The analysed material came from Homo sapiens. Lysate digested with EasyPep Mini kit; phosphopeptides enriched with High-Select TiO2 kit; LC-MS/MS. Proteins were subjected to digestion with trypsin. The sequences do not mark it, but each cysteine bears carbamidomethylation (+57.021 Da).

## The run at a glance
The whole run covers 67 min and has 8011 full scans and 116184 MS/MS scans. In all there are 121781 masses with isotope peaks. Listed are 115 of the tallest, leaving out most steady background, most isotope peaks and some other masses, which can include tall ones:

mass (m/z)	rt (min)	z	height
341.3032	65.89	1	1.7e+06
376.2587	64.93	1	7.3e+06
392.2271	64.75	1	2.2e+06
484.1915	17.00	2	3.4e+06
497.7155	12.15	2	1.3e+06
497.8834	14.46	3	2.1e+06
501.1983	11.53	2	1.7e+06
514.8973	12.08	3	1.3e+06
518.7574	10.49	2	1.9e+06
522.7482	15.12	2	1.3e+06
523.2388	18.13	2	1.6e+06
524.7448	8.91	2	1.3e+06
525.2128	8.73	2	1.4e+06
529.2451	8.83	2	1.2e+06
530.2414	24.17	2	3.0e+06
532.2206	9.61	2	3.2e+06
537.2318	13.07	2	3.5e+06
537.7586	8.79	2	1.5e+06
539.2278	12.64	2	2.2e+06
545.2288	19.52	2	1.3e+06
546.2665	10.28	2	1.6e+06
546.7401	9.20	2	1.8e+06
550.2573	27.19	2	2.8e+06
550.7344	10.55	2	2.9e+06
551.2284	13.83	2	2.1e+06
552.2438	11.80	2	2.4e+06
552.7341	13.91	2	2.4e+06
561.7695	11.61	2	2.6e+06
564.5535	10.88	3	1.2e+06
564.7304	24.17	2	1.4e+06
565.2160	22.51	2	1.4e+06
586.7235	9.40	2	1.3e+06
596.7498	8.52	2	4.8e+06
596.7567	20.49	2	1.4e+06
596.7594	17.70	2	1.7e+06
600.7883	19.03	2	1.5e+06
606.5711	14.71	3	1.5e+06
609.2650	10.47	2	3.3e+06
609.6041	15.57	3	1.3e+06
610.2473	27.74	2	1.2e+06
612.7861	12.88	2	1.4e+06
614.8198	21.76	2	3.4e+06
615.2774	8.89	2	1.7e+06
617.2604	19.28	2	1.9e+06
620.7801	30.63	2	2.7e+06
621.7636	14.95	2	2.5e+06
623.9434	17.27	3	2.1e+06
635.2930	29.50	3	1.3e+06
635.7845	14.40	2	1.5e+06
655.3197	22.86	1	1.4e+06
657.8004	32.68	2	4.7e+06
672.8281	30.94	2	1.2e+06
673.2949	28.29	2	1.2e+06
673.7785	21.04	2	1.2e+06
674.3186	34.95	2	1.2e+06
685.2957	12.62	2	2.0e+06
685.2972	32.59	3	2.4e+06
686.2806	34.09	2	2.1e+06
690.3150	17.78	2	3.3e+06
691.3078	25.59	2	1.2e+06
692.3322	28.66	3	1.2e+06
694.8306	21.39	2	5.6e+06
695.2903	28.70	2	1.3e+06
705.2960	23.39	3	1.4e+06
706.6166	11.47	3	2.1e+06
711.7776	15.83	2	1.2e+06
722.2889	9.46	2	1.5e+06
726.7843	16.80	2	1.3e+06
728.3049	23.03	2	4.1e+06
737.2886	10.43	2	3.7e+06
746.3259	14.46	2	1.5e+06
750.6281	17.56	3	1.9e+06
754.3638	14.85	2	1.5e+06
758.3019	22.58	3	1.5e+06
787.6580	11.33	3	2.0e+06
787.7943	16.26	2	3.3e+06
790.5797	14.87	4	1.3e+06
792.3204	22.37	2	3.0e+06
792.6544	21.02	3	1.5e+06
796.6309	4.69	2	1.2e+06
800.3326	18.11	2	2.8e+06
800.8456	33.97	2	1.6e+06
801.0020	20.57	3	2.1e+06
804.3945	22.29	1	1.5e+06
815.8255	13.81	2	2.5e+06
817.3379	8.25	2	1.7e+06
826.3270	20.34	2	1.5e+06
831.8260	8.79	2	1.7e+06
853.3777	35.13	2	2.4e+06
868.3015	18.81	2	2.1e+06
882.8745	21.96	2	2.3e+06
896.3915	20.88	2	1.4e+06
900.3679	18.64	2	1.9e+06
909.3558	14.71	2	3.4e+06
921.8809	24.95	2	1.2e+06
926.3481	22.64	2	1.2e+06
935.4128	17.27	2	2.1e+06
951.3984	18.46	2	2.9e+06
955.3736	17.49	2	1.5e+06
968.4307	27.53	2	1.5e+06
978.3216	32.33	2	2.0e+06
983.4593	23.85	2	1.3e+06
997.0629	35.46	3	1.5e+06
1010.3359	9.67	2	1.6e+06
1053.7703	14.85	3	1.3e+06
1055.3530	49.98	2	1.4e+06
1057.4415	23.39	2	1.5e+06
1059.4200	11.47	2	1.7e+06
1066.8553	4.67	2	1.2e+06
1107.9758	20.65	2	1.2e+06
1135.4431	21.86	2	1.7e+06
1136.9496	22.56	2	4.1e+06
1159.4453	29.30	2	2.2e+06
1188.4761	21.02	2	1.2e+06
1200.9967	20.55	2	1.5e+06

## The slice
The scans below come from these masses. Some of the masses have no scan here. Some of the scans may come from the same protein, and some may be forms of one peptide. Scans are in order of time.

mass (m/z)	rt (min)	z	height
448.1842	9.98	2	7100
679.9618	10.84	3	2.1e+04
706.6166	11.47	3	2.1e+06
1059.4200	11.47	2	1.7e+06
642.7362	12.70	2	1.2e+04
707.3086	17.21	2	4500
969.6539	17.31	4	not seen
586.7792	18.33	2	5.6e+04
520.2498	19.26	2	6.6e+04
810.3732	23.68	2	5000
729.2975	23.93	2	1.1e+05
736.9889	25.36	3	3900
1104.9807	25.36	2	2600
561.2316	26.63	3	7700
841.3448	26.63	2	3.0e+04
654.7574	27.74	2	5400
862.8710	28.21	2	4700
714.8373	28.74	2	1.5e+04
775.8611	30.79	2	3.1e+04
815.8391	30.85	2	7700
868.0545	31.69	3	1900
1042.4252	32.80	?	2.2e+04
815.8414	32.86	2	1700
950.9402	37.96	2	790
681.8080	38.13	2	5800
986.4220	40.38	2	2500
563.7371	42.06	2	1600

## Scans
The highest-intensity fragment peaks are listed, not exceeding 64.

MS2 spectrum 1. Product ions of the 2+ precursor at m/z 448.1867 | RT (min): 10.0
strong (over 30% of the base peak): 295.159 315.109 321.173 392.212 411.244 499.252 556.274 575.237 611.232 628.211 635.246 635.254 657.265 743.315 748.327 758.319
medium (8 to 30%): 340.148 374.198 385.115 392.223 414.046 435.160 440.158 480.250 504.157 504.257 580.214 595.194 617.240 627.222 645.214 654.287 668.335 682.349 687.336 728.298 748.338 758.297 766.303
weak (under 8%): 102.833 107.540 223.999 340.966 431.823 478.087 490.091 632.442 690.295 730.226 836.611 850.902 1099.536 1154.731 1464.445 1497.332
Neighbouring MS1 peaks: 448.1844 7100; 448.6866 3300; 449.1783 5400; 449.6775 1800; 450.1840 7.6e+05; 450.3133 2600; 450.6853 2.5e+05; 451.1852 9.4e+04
Peak labels: {"321.173": "y(3)", "374.198": "y(4)-H2O", "392.212": "y(4)", "440.158": "b(3)-CH4SO", "504.157": "b(3)", "617.240": "y(5)-H2O", "635.246": "y(5)", "748.327": "y(6)"}
Shortlist:
- M(ox)IY(ph)ASSK - near certain, 99%

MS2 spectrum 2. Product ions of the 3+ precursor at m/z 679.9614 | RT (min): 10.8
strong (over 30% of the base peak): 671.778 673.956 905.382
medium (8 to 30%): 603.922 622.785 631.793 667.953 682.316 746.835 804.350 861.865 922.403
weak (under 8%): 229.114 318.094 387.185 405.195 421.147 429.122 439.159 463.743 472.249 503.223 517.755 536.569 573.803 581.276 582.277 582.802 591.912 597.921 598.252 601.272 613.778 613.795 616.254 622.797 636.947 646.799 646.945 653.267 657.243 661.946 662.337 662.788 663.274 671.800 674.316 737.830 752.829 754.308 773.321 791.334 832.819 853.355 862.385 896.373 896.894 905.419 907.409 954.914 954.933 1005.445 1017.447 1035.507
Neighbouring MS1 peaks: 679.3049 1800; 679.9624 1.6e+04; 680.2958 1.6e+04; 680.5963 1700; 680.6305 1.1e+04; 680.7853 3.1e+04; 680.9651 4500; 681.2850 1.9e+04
Peak labels: {"318.094": "internal-SDD", "387.185": "y(3)-H2O", "405.195": "y(3)", "517.755": "y(8)++", "582.277": "y(9)++", "603.922": "y(15)+++", "636.947": "y(16)+++", "646.799": "y(10)++", "657.243": "b(6)-H2O", "662.337": "y(5)", "673.956": "parent-H2O+++", "682.316": "y(11)++", "737.830": "y(12)-H2O++", "746.835": "y(12)++", "804.350": "y(13)++", "853.355": "y(14)-NH3++", "861.865": "y(14)++", "896.373": "y(15)-H2O++", "905.382": "y(15)++", "954.914": "y(16)++"}
Shortlist:
- EVSDDEAEEKEDKEEEK - near certain, 99%

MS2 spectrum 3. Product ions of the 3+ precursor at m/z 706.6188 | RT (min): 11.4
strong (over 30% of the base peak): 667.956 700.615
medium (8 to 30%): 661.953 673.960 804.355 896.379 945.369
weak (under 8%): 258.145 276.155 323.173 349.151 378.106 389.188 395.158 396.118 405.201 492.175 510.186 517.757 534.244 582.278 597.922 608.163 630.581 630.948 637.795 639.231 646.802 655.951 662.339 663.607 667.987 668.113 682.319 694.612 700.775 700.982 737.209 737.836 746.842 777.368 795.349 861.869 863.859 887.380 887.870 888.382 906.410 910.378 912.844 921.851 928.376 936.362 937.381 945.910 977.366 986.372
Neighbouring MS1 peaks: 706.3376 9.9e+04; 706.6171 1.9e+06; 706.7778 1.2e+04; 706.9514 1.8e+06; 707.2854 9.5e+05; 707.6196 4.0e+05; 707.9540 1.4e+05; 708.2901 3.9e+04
Relative to scan 2, this peptide measures about 79.97 Da heavier. The peaks in common include scan 2's y(5), y(8)++, y(9)++, y(10)++, y(11)++, y(12)++, y(13)++ and y(14)++. Moved by the same mass, divided by the ion's charge: that scan's y(15)++ to 945.369, y(15)+++ to 630.581, y(16)+++ to 663.607.
Peak labels: {"258.145": "y(2)-H2O", "276.155": "y(2)", "378.106": "b(3)-H2O", "389.188": "y(6)++", "396.118": "b(3)", "405.201": "y(3)", "517.757": "y(8)++", "534.244": "y(4)", "582.278": "y(9)++", "608.163": "b(5)-H2O", "630.581": "y(15)+++", "637.795": "y(10)-H2O++", "646.802": "y(10)++", "662.339": "y(5)", "663.607": "y(16)+++", "673.960": "parent-H3PO4+++", "682.319": "y(11)++", "700.615": "parent-H2O+++", "737.209": "b(6)-H2O", "737.836": "y(12)-H2O++", "746.842": "y(12)++", "777.368": "y(6)", "795.349": "y(13)-H2O++", "804.355": "y(13)++", "861.869": "y(14)++", "896.379": "y(15)-H3PO4++", "906.410": "y(7)", "912.844": "b(15)-H2O++", "921.851": "b(15)++", "936.362": "y(15)-H2O++", "937.381": "b(16)-H3PO4++", "945.369": "y(15)++", "945.910": "y(16)-H3PO4++", "977.366": "b(16)-H2O++", "986.372": "b(16)++"}
Shortlist:
- EVS(ph)DDEAEEKEDKEEEK - near certain, 99%

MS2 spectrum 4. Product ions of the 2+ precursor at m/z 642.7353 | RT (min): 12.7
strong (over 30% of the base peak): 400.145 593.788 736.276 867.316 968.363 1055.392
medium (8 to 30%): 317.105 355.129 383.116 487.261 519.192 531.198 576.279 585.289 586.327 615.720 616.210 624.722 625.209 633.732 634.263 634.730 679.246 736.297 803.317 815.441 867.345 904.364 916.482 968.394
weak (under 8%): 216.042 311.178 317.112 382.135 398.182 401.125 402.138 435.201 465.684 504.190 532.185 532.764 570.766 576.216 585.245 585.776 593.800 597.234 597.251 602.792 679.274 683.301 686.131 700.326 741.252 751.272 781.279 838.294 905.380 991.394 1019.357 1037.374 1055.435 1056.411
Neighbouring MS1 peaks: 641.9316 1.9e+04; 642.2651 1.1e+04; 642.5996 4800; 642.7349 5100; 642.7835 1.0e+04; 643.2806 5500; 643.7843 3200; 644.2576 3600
Peak labels: {"216.042": "imm(Y(ph))", "317.112": "b(3)", "400.145": "b(4)-H2O", "401.125": "b(4)-NH3", "519.192": "y(9)-H2O++", "576.216": "y(10)-H2O++", "633.732": "parent-H2O++", "679.246": "y(5)", "736.276": "y(6)", "803.317": "y(7)-CH4SO", "867.316": "y(7)", "904.364": "y(8)-CH4SO", "968.363": "y(8)", "991.394": "y(9)-CH4SO", "1037.374": "y(9)-H2O", "1055.392": "y(9)"}
Shortlist:
- DNSTMGY(ph)M(ox)AAK - near certain, 99%

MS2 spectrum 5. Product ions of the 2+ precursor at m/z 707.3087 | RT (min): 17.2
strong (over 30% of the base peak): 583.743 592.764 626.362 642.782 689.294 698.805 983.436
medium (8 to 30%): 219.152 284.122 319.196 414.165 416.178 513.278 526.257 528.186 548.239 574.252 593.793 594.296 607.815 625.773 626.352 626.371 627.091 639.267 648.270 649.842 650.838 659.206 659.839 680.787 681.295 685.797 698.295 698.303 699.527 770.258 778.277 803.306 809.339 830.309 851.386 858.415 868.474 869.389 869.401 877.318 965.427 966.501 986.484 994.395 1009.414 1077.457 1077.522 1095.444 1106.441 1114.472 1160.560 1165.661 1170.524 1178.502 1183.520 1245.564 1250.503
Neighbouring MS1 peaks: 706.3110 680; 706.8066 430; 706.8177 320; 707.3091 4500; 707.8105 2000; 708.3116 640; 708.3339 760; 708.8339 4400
Peak labels: {"284.122": "b(3)-H2O", "319.196": "y(3)", "416.178": "internal-TAEN", "513.278": "y(5)", "528.186": "b(5)-NH3", "548.239": "y(9)-NH3++", "583.743": "y(10)-NH3++", "626.362": "y(6)", "642.782": "y(11)++", "698.303": "parent-H2O++", "698.805": "parent-NH3++", "851.386": "y(7)-H2O", "869.389": "y(7)", "965.427": "y(8)-H2O", "983.436": "y(8)", "1095.444": "y(9)-NH3", "1183.520": "y(10)"}
Shortlist:
- ETAENY(ph)LGHTAK - near certain, 99%

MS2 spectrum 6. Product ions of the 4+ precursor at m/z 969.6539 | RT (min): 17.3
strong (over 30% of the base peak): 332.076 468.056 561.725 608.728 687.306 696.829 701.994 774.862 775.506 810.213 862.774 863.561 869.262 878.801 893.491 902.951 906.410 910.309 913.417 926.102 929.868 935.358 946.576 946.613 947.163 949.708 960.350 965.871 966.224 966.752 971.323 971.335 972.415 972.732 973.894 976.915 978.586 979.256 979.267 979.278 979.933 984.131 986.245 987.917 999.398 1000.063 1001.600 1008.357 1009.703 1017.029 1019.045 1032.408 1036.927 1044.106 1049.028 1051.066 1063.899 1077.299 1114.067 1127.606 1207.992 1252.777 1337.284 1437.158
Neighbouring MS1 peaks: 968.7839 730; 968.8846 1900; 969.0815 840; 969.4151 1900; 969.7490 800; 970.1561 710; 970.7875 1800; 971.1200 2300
Peak labels: none made
Shortlist: no peptide assigned

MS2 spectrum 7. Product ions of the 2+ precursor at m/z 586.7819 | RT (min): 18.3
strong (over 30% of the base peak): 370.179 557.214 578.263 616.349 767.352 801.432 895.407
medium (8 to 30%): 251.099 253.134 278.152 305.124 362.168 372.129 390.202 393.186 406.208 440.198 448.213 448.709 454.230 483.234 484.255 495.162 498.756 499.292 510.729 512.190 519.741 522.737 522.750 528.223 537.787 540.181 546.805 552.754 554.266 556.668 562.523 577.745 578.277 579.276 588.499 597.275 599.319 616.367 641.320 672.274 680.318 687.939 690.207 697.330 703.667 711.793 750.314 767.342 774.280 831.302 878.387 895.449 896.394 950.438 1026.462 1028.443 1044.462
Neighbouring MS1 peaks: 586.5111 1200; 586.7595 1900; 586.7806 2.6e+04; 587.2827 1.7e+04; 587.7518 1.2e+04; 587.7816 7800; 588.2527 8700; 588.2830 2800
Peak labels: {"278.152": "y(2)", "372.129": "b(2)", "406.208": "y(3)", "448.213": "b(7)++", "522.737": "y(8)++", "537.787": "parent-H3PO4++", "540.181": "b(4)-NH3", "557.214": "b(4)", "578.263": "parent-NH3++", "599.319": "y(5)-NH3", "616.349": "y(5)", "750.314": "b(6)-NH3", "767.352": "b(6)", "801.432": "y(7)", "878.387": "b(7)-NH3", "895.407": "b(7)", "1026.462": "b(8)", "1044.462": "y(8)"}
Shortlist:
- KY(ph)GQPIQMK - near certain, 99%

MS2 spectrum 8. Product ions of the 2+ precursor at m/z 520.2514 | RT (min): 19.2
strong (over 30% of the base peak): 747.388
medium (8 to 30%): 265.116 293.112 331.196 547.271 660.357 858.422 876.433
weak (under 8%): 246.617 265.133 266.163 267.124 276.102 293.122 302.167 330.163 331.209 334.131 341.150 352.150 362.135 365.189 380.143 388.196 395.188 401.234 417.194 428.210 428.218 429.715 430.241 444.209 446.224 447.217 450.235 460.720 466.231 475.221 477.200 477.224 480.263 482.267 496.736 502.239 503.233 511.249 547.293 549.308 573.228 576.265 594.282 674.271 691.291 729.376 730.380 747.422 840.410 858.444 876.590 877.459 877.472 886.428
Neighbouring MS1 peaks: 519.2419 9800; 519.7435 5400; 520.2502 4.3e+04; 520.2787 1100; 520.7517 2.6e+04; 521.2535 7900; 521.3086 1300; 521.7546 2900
Peak labels: {"265.116": "a(2)", "265.133": "y(5)-H2O++", "293.112": "b(2)", "330.163": "internal-ESL", "331.196": "y(3)", "352.150": "a(3)", "362.135": "b(3)-H2O", "365.189": "y(7)-H2O++", "380.143": "b(3)", "428.218": "y(4)-H2O", "429.715": "y(8)-H2O++", "446.224": "y(4)", "475.221": "b(4)-H2O", "511.249": "parent-H2O++", "547.271": "y(5)", "576.265": "b(5)-H2O", "594.282": "b(5)", "660.357": "y(6)", "691.291": "b(6)-H2O", "729.376": "y(7)-H2O", "747.388": "y(7)", "858.422": "y(8)-H2O", "876.433": "y(8)"}
Shortlist:
- YESLTDPSK - near certain, 99%

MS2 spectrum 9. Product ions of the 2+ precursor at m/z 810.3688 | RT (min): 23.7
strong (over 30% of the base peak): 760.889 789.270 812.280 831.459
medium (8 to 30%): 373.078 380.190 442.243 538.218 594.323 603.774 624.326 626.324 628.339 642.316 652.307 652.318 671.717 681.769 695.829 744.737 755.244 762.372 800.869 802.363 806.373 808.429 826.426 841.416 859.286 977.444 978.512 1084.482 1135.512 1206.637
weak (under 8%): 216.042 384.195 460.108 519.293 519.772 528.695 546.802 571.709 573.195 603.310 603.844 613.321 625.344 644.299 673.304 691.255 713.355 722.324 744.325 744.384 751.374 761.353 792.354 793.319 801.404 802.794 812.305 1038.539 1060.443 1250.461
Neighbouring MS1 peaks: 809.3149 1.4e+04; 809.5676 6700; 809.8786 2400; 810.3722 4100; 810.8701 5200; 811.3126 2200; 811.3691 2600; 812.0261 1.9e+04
Peak labels: {"216.042": "a(1)", "373.078": "b(2)", "460.108": "b(3)", "573.195": "b(4)", "624.326": "y(12)++", "789.270": "b(6)", "831.459": "y(8)"}
Shortlist:
- Y(ph)ESLTDPSKLDSGK - very likely, 90%

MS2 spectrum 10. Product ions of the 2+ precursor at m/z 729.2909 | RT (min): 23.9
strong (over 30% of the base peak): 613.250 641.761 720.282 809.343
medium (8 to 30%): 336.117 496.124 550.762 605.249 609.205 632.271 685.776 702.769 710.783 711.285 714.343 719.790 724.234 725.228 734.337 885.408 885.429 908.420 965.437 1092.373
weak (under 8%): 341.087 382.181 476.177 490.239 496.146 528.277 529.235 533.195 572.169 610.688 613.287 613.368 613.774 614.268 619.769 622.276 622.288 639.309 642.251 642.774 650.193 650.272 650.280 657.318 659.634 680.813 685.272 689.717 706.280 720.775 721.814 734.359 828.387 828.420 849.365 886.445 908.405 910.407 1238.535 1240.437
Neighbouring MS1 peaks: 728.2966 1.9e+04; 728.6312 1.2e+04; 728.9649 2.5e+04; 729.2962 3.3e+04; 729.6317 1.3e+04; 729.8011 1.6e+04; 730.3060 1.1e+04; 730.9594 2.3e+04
Peak labels: {"496.124": "b(3)", "609.205": "b(4)", "720.282": "parent-H2O++", "720.775": "parent-NH3++", "724.234": "b(5)", "734.337": "y(6)", "849.365": "y(7)"}
Shortlist:
- Y(ph)DHLDPTEMEK - very likely, 90%

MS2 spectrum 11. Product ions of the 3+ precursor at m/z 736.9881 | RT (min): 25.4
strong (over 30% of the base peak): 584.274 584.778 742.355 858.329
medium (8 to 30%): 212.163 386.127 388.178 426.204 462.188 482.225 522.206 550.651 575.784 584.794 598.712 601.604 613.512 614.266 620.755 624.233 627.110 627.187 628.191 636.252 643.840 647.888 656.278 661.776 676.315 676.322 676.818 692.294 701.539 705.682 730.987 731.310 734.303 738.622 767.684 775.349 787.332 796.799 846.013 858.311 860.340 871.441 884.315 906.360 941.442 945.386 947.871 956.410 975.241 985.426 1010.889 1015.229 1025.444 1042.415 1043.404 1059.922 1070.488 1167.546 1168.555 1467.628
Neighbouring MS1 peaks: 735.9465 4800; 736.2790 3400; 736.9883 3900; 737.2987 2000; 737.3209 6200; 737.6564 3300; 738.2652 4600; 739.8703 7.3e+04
Peak labels: {"482.225": "internal-PSPEA", "584.274": "y(10)++", "614.266": "b(5)", "676.315": "y(12)++", "676.818": "y(12)++ 13C", "730.987": "parent-H2O+++", "731.310": "parent-NH3+++", "734.303": "b(13)++", "742.355": "y(6)", "858.329": "b(7)", "941.442": "y(8)", "1042.415": "b(9)", "1070.488": "y(9)", "1167.546": "y(10)", "1168.555": "y(10) 13C", "1467.628": "b(13)"}
Shortlist:
- HYSPEDEPSPEAQPIAAY(ph)K - very likely, 90%

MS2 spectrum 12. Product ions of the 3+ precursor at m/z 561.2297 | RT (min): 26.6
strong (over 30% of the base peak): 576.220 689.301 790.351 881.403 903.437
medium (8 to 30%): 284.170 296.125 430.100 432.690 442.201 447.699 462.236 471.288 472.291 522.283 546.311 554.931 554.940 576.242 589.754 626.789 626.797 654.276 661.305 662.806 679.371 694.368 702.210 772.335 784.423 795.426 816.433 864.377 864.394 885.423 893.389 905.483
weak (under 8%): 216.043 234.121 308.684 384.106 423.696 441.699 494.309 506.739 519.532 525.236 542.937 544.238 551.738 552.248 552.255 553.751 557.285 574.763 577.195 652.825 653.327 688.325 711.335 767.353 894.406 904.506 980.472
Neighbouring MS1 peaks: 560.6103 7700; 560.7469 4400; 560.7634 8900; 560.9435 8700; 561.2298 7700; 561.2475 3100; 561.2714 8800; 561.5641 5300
Peak labels: {"216.043": "imm(Y(ph))", "430.100": "b(3)", "432.690": "y(6)-NH3++", "574.763": "y(10)-NH3++", "626.797": "y(11)++", "654.276": "y(4)", "702.210": "b(7)", "767.353": "y(5)", "864.377": "y(6)-NH3", "881.403": "y(6)", "980.472": "y(7)"}
Shortlist:
- DAY(ph)SGGAVNLY(ph)HVR - very likely, 90%

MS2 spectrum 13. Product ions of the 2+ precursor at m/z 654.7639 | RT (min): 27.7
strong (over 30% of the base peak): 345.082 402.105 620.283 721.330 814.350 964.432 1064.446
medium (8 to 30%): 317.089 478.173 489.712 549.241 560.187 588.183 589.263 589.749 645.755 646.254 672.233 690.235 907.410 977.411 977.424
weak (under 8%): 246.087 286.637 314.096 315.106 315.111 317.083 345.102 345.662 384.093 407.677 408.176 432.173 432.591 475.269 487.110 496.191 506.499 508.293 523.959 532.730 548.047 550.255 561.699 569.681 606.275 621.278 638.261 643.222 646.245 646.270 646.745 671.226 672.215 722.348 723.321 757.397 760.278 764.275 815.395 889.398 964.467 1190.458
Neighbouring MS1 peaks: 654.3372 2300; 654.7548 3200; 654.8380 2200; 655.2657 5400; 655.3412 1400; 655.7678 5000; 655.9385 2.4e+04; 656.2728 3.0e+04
Peak labels: {"317.089": "a(2)", "345.082": "b(2)", "384.093": "b(3)-H2O", "402.105": "b(3)", "549.241": "y(4)", "560.187": "a(4)", "588.183": "b(4)", "620.283": "y(5)", "645.755": "parent-H2O++", "646.245": "parent-NH3++", "671.226": "b(5)-H2O", "721.330": "y(6)", "760.278": "b(6)", "889.398": "y(7)-H2O", "907.410": "y(7)", "964.432": "y(8)"}
Shortlist:
- TY(ph)GWTANMER - very likely, 90%

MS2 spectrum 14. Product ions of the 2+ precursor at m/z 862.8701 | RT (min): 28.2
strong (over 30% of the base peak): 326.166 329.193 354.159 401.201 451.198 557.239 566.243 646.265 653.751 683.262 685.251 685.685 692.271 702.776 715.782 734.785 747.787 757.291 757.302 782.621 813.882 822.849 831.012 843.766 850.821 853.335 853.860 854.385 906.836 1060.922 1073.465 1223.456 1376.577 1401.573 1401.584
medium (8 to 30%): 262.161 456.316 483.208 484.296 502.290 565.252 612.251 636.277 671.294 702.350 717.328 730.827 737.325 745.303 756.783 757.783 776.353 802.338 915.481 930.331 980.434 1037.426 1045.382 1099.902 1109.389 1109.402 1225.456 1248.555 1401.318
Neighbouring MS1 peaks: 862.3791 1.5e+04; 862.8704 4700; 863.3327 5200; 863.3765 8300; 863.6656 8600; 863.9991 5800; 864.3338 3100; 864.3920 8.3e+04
Peak labels: {"451.198": "y(3)", "502.290": "b(5)", "636.277": "y(5)", "653.751": "y(10)-H2O++", "737.325": "y(6)", "747.787": "y(12)-H2O++", "802.338": "b(7)", "813.882": "parent-H3PO4++", "853.860": "parent-H2O++", "980.434": "y(8)", "1223.456": "y(9)"}
Shortlist:
- IVTSTY(ph)GWTANM(ox)ER - near certain, 98%

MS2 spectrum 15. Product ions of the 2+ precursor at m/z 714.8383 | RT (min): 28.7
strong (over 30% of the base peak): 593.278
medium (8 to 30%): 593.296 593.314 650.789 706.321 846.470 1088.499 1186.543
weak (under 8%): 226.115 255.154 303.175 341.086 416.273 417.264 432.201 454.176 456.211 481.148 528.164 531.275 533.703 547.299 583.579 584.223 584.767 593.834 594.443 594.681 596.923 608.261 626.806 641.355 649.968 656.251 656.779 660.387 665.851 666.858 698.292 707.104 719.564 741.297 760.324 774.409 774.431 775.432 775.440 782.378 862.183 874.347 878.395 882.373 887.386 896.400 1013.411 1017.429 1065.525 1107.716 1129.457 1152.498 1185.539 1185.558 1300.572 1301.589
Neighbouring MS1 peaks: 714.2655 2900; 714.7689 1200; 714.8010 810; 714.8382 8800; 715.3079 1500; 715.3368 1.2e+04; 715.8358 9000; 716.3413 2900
Peak labels: {"226.115": "b(2)-H2O", "303.175": "y(2)", "341.086": "internal-PY(ph)", "547.299": "y(4)", "584.223": "b(4)", "584.767": "y(9)-NH3++", "593.278": "y(9)++", "650.789": "y(10)++", "660.387": "y(5)", "665.851": "parent-H3PO4++", "706.321": "parent-NH3++", "774.431": "y(6)", "882.373": "b(7)", "1013.411": "b(8)", "1088.499": "y(8)", "1185.558": "y(9)", "1300.572": "y(10)"}
Shortlist:
- KDPY(ph)ANLMLQR - near certain, 99%

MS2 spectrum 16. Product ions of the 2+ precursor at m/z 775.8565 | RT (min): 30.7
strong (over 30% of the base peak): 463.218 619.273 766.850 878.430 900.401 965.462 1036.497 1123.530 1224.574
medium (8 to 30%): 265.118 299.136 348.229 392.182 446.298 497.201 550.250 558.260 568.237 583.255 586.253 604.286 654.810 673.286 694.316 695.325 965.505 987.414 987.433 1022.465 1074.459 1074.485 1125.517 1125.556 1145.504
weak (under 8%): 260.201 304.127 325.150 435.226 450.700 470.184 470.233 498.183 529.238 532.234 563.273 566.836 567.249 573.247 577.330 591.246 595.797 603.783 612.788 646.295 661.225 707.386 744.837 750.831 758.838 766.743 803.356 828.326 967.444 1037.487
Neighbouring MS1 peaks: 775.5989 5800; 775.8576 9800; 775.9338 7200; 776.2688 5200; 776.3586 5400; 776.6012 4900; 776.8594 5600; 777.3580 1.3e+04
Peak labels: {"260.201": "y(2)", "265.118": "internal-YT", "299.136": "a(2)", "446.298": "y(4)", "497.201": "b(4)-H2O", "558.260": "a(5)", "568.237": "b(5)-H2O", "577.330": "y(5)", "586.253": "b(5)", "603.783": "y(12)-H2O++", "604.286": "y(12)-NH3++", "612.788": "y(12)++", "673.286": "b(6)", "694.316": "y(13)++", "766.850": "parent-H2O++", "878.430": "y(8)", "965.462": "y(9)", "1036.497": "y(10)", "1123.530": "y(11)", "1224.574": "y(12)"}
Shortlist:
- YYTSASGDEMVSLK - near certain, 99%

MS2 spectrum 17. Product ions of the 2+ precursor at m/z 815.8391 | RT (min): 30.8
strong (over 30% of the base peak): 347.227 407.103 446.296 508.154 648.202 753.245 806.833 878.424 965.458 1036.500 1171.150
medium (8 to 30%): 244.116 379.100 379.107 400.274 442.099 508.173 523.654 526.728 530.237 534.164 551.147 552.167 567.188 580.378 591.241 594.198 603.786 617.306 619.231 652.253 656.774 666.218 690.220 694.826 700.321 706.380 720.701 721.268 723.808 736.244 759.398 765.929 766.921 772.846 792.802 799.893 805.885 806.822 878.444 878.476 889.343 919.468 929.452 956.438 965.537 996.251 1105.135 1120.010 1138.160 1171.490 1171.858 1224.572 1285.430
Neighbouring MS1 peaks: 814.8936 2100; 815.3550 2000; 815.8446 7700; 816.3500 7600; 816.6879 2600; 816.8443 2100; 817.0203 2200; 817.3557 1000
Against scan 16, this peptide measures about 79.97 Da heavier. Shared peaks include that scan's y(4), y(8), y(9), y(10) and y(12). Moved by the same mass: scan 16's b(5) to 666.218, b(6) to 753.245.
Peak labels: {"347.227": "y(3)", "379.107": "a(2)", "407.103": "b(2)", "446.296": "y(4)", "508.154": "b(3)", "603.786": "y(12)-H2O++", "648.202": "b(5)-H2O", "666.218": "b(5)", "706.380": "y(6)", "753.245": "b(6)", "806.833": "parent-H2O++", "878.424": "y(8)", "965.458": "y(9)", "1036.500": "y(10)", "1224.572": "y(12)"}
Shortlist:
- YY(ph)TSASGDEMVSLK - very likely, 90%
- Y(ph)YTSASGDEMVSLK - long shot, 10%
Positional isomers that this scan does not fully resolve.

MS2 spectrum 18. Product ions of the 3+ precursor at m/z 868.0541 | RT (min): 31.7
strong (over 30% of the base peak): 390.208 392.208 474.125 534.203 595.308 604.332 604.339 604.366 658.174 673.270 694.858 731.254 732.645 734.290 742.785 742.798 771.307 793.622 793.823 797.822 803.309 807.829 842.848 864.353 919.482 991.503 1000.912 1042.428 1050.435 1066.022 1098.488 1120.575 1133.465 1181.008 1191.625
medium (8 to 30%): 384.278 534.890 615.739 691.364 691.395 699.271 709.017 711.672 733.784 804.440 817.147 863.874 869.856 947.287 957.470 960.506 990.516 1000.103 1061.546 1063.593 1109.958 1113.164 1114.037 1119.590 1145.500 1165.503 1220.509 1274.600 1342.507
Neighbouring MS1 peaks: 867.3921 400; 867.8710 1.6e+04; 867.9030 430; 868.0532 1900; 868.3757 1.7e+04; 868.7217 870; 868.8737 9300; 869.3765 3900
Peak labels: {"474.125": "b(3)", "595.308": "y(12)++", "604.332": "y(5)", "691.364": "y(6)", "694.858": "y(15)++", "733.784": "b(13)-H2O++", "734.290": "b(13)-NH3++", "742.798": "b(13)++", "771.307": "b(14)++", "797.822": "b(15)-H2O++", "804.440": "y(7)", "919.482": "y(8)", "990.516": "y(9)", "1050.435": "b(20)++", "1061.546": "y(10)", "1098.488": "b(21)-NH3++", "1342.507": "b(11)"}
Shortlist:
- TEY(ph)FAQHEQGAAAGAADISTLDQK - very likely, 95%
- T(ph)EYFAQHEQGAAAGAADISTLDQK - long shot, 5%
Positional isomers that this scan does not fully resolve.

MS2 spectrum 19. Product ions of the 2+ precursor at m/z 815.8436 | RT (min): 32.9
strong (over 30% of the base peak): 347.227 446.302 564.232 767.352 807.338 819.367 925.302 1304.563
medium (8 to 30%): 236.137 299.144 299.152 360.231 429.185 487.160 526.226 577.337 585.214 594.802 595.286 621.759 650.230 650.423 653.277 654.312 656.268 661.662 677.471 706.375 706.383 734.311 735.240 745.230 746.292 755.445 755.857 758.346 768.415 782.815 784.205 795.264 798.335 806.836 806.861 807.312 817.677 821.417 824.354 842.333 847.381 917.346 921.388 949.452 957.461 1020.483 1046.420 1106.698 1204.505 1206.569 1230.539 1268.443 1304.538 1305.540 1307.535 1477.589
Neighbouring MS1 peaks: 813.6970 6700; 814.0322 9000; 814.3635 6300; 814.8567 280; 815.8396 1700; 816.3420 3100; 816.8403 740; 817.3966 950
Peak labels: {"299.144": "a(2)", "347.227": "y(3)", "446.302": "y(4)", "577.337": "y(5)", "706.383": "y(6)", "734.311": "y(13)++", "735.240": "b(6)-H2O", "806.836": "parent-H2O++", "807.338": "parent-NH3++", "821.417": "y(7)", "925.302": "b(8)", "1206.569": "y(12)-H3PO4", "1304.538": "y(12)", "1305.540": "y(12) 13C"}
Shortlist:
- YYTS(ph)ASGDEMVSLK - toss-up, 50%
- YYTSAS(ph)GDEMVSLK - long shot, 30%
- YYT(ph)SASGDEMVSLK - long shot, 20%
Positional isomers that this scan does not fully resolve.

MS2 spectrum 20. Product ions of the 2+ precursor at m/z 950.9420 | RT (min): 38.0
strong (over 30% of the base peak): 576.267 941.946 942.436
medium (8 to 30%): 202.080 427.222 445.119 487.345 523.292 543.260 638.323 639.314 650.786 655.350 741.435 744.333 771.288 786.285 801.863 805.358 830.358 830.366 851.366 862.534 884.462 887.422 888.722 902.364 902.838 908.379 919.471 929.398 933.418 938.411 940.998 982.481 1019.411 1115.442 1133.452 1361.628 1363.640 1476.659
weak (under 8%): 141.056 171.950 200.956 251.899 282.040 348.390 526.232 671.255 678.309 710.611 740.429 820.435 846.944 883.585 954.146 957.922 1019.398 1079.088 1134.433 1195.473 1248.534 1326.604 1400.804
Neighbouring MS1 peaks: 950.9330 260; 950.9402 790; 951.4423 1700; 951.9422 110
Peak labels: {"427.222": "b(4)", "576.267": "y(5)", "638.323": "b(6)-NH3", "655.350": "b(6)", "801.863": "y(13)++", "830.366": "y(14)++", "941.946": "parent-H2O++", "942.436": "parent-NH3++", "1019.411": "y(8)", "1115.442": "y(9)-H2O", "1133.452": "y(9)"}
Shortlist:
- QLGQDLLNSY(ph)IENEGK - likely, 75%
- QLGQDLLNS(ph)YIENEGK - long shot, 10%
Positional isomers that this scan does not fully resolve.

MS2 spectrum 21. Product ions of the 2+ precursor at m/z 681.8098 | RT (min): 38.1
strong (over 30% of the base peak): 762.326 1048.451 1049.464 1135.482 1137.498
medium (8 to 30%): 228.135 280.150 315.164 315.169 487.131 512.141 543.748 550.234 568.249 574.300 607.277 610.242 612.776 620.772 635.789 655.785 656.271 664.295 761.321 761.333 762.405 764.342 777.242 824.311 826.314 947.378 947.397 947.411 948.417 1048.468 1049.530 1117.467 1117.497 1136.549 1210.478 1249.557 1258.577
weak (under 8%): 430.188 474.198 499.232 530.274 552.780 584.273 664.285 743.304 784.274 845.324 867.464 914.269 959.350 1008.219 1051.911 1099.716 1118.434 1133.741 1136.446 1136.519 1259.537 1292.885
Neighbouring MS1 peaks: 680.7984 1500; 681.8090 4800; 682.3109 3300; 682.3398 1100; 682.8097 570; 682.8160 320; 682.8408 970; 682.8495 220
Peak labels: {"228.135": "b(2)", "315.164": "b(3)", "474.198": "y(6)++", "568.249": "y(8)++", "584.273": "b(5)-H2O", "743.304": "y(5)-H2O", "761.321": "y(5)", "845.324": "b(6)", "947.397": "y(6)", "1048.451": "y(7)", "1117.467": "y(8)-H2O", "1135.482": "y(8)"}
Shortlist:
- NLSTWY(ph)TELR - near certain, 99%

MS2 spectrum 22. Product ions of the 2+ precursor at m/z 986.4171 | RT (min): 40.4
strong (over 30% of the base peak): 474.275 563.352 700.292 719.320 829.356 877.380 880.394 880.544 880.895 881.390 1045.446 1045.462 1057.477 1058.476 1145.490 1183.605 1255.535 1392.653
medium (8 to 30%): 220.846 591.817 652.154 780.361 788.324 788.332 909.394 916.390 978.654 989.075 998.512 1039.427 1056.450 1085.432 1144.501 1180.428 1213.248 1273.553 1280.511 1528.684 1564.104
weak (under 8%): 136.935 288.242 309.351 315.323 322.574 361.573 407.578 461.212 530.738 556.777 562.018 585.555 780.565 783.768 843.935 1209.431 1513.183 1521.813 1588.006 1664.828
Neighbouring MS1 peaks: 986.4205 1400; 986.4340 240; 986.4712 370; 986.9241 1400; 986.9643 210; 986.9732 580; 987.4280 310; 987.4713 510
Peak labels: {"474.275": "y(4)", "788.332": "y(6)", "909.394": "b(8)-H2O", "916.390": "y(7)", "1045.446": "y(8)", "1056.450": "b(9)", "1144.501": "y(9)", "1255.535": "b(11)", "1273.553": "y(10)"}
Shortlist:
- GYSYDLEVEQAY(ph)DLAR - very likely, 90%

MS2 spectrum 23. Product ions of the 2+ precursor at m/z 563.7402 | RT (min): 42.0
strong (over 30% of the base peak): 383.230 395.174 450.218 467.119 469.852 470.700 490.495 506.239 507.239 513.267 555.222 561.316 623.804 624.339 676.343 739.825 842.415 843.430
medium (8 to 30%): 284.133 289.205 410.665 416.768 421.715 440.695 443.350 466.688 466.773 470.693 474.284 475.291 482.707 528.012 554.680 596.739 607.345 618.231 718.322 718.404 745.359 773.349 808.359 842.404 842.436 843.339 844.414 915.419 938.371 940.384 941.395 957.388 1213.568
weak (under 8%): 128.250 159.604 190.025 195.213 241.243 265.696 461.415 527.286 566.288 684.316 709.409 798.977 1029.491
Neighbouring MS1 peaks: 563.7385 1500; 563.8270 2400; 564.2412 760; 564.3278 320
Peak labels: {"421.715": "y(7)-H3PO4++", "467.119": "internal-PS(ph)DS", "470.700": "y(7)++", "474.284": "y(3)", "555.222": "parent-NH3++", "561.316": "y(4)", "676.343": "y(5)", "745.359": "y(6)-H3PO4", "842.415": "y(7)-H3PO4", "843.339": "y(6)", "940.384": "y(7)", "941.395": "y(7) 13C"}
Shortlist:
- WPS(ph)DSWIR - near certain, 99%

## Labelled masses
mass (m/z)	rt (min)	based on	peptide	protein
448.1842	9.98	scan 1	M(ox)IY(ph)ASSK	CFL1 (or a close relative)
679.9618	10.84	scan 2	EVSDDEAEEKEDKEEEK	HSP90AA1
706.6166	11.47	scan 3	EVS(ph)DDEAEEKEDKEEEK	HSP90AA1
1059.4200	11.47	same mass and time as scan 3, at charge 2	EVS(ph)DDEAEEKEDKEEEK	HSP90AA1
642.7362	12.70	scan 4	DNSTMGY(ph)M(ox)AAK	HSP90AA1
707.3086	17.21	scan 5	ETAENY(ph)LGHTAK	HSPA9
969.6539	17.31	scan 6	unassigned	-
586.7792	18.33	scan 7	KY(ph)GQPIQMK	HSPA4L
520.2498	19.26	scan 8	YESLTDPSK	HSP90AA1 (or a close relative)
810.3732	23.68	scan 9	Y(ph)ESLTDPSKLDSGK	HSP90AA1 (or a close relative)
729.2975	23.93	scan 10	Y(ph)DHLDPTEMEK	HSPA4L
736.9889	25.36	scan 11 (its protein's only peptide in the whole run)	HYSPEDEPSPEAQPIAAY(ph)K	Uncharacterized protein FLJ45252 (Q6ZSR9) (rests on one peptide)
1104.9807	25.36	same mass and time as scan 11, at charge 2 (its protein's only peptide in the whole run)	HYSPEDEPSPEAQPIAAY(ph)K	Uncharacterized protein FLJ45252 (Q6ZSR9) (rests on one peptide)
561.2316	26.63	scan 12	DAY(ph)SGGAVNLY(ph)HVR	PSMB5
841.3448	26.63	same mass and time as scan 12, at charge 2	DAY(ph)SGGAVNLY(ph)HVR	PSMB5
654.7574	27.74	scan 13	TY(ph)GWTANMER	HSP90AA1 (or a close relative)
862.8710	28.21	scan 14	IVTSTY(ph)GWTANM(ox)ER	HSP90AA1 (or a close relative)
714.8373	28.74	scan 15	KDPY(ph)ANLMLQR	PATL1
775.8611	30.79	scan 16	YYTSASGDEMVSLK	HSP90AA1
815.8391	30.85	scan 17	YY(ph)TSASGDEMVSLK (site uncertain)	HSP90AA1
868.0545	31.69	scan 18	TEY(ph)FAQHEQGAAAGAADISTLDQK (site uncertain)	HAUS7
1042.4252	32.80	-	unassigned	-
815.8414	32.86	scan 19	YYTS(ph)ASGDEMVSLK (site uncertain)	HSP90AA1
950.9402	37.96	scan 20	QLGQDLLNSY(ph)IENEGK (site uncertain)	HSPA4L
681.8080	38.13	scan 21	NLSTWY(ph)TELR	RABL2A (or a close relative)
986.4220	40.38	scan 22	GYSYDLEVEQAY(ph)DLAR	PSMB5
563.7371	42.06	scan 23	WPS(ph)DSWIR	SYDE2

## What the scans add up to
- Scans 2, 3, 4, 8, 9, 13, 14, 16, 17 and 19: 7 peptides of Heat shock protein HSP 90-alpha (HSP90AA1, P07900). These scans cover residues 61-74, 229-245, 465-478, 599-612 and 621-631 of its 732 residues. 4 of the peptides could also come from a close relative.
- Scans 7, 10 and 20: 3 peptides of Heat shock 70 kDa protein 4L (HSPA4L, O95757). These scans cover residues 591-606, 683-691 and 726-736 of its 839 residues.
- Scans 12 and 22: 2 peptides of Proteasome subunit beta type-5 (PSMB5, P28074). These scans cover residues 201-216 and 226-239 of its 263 residues.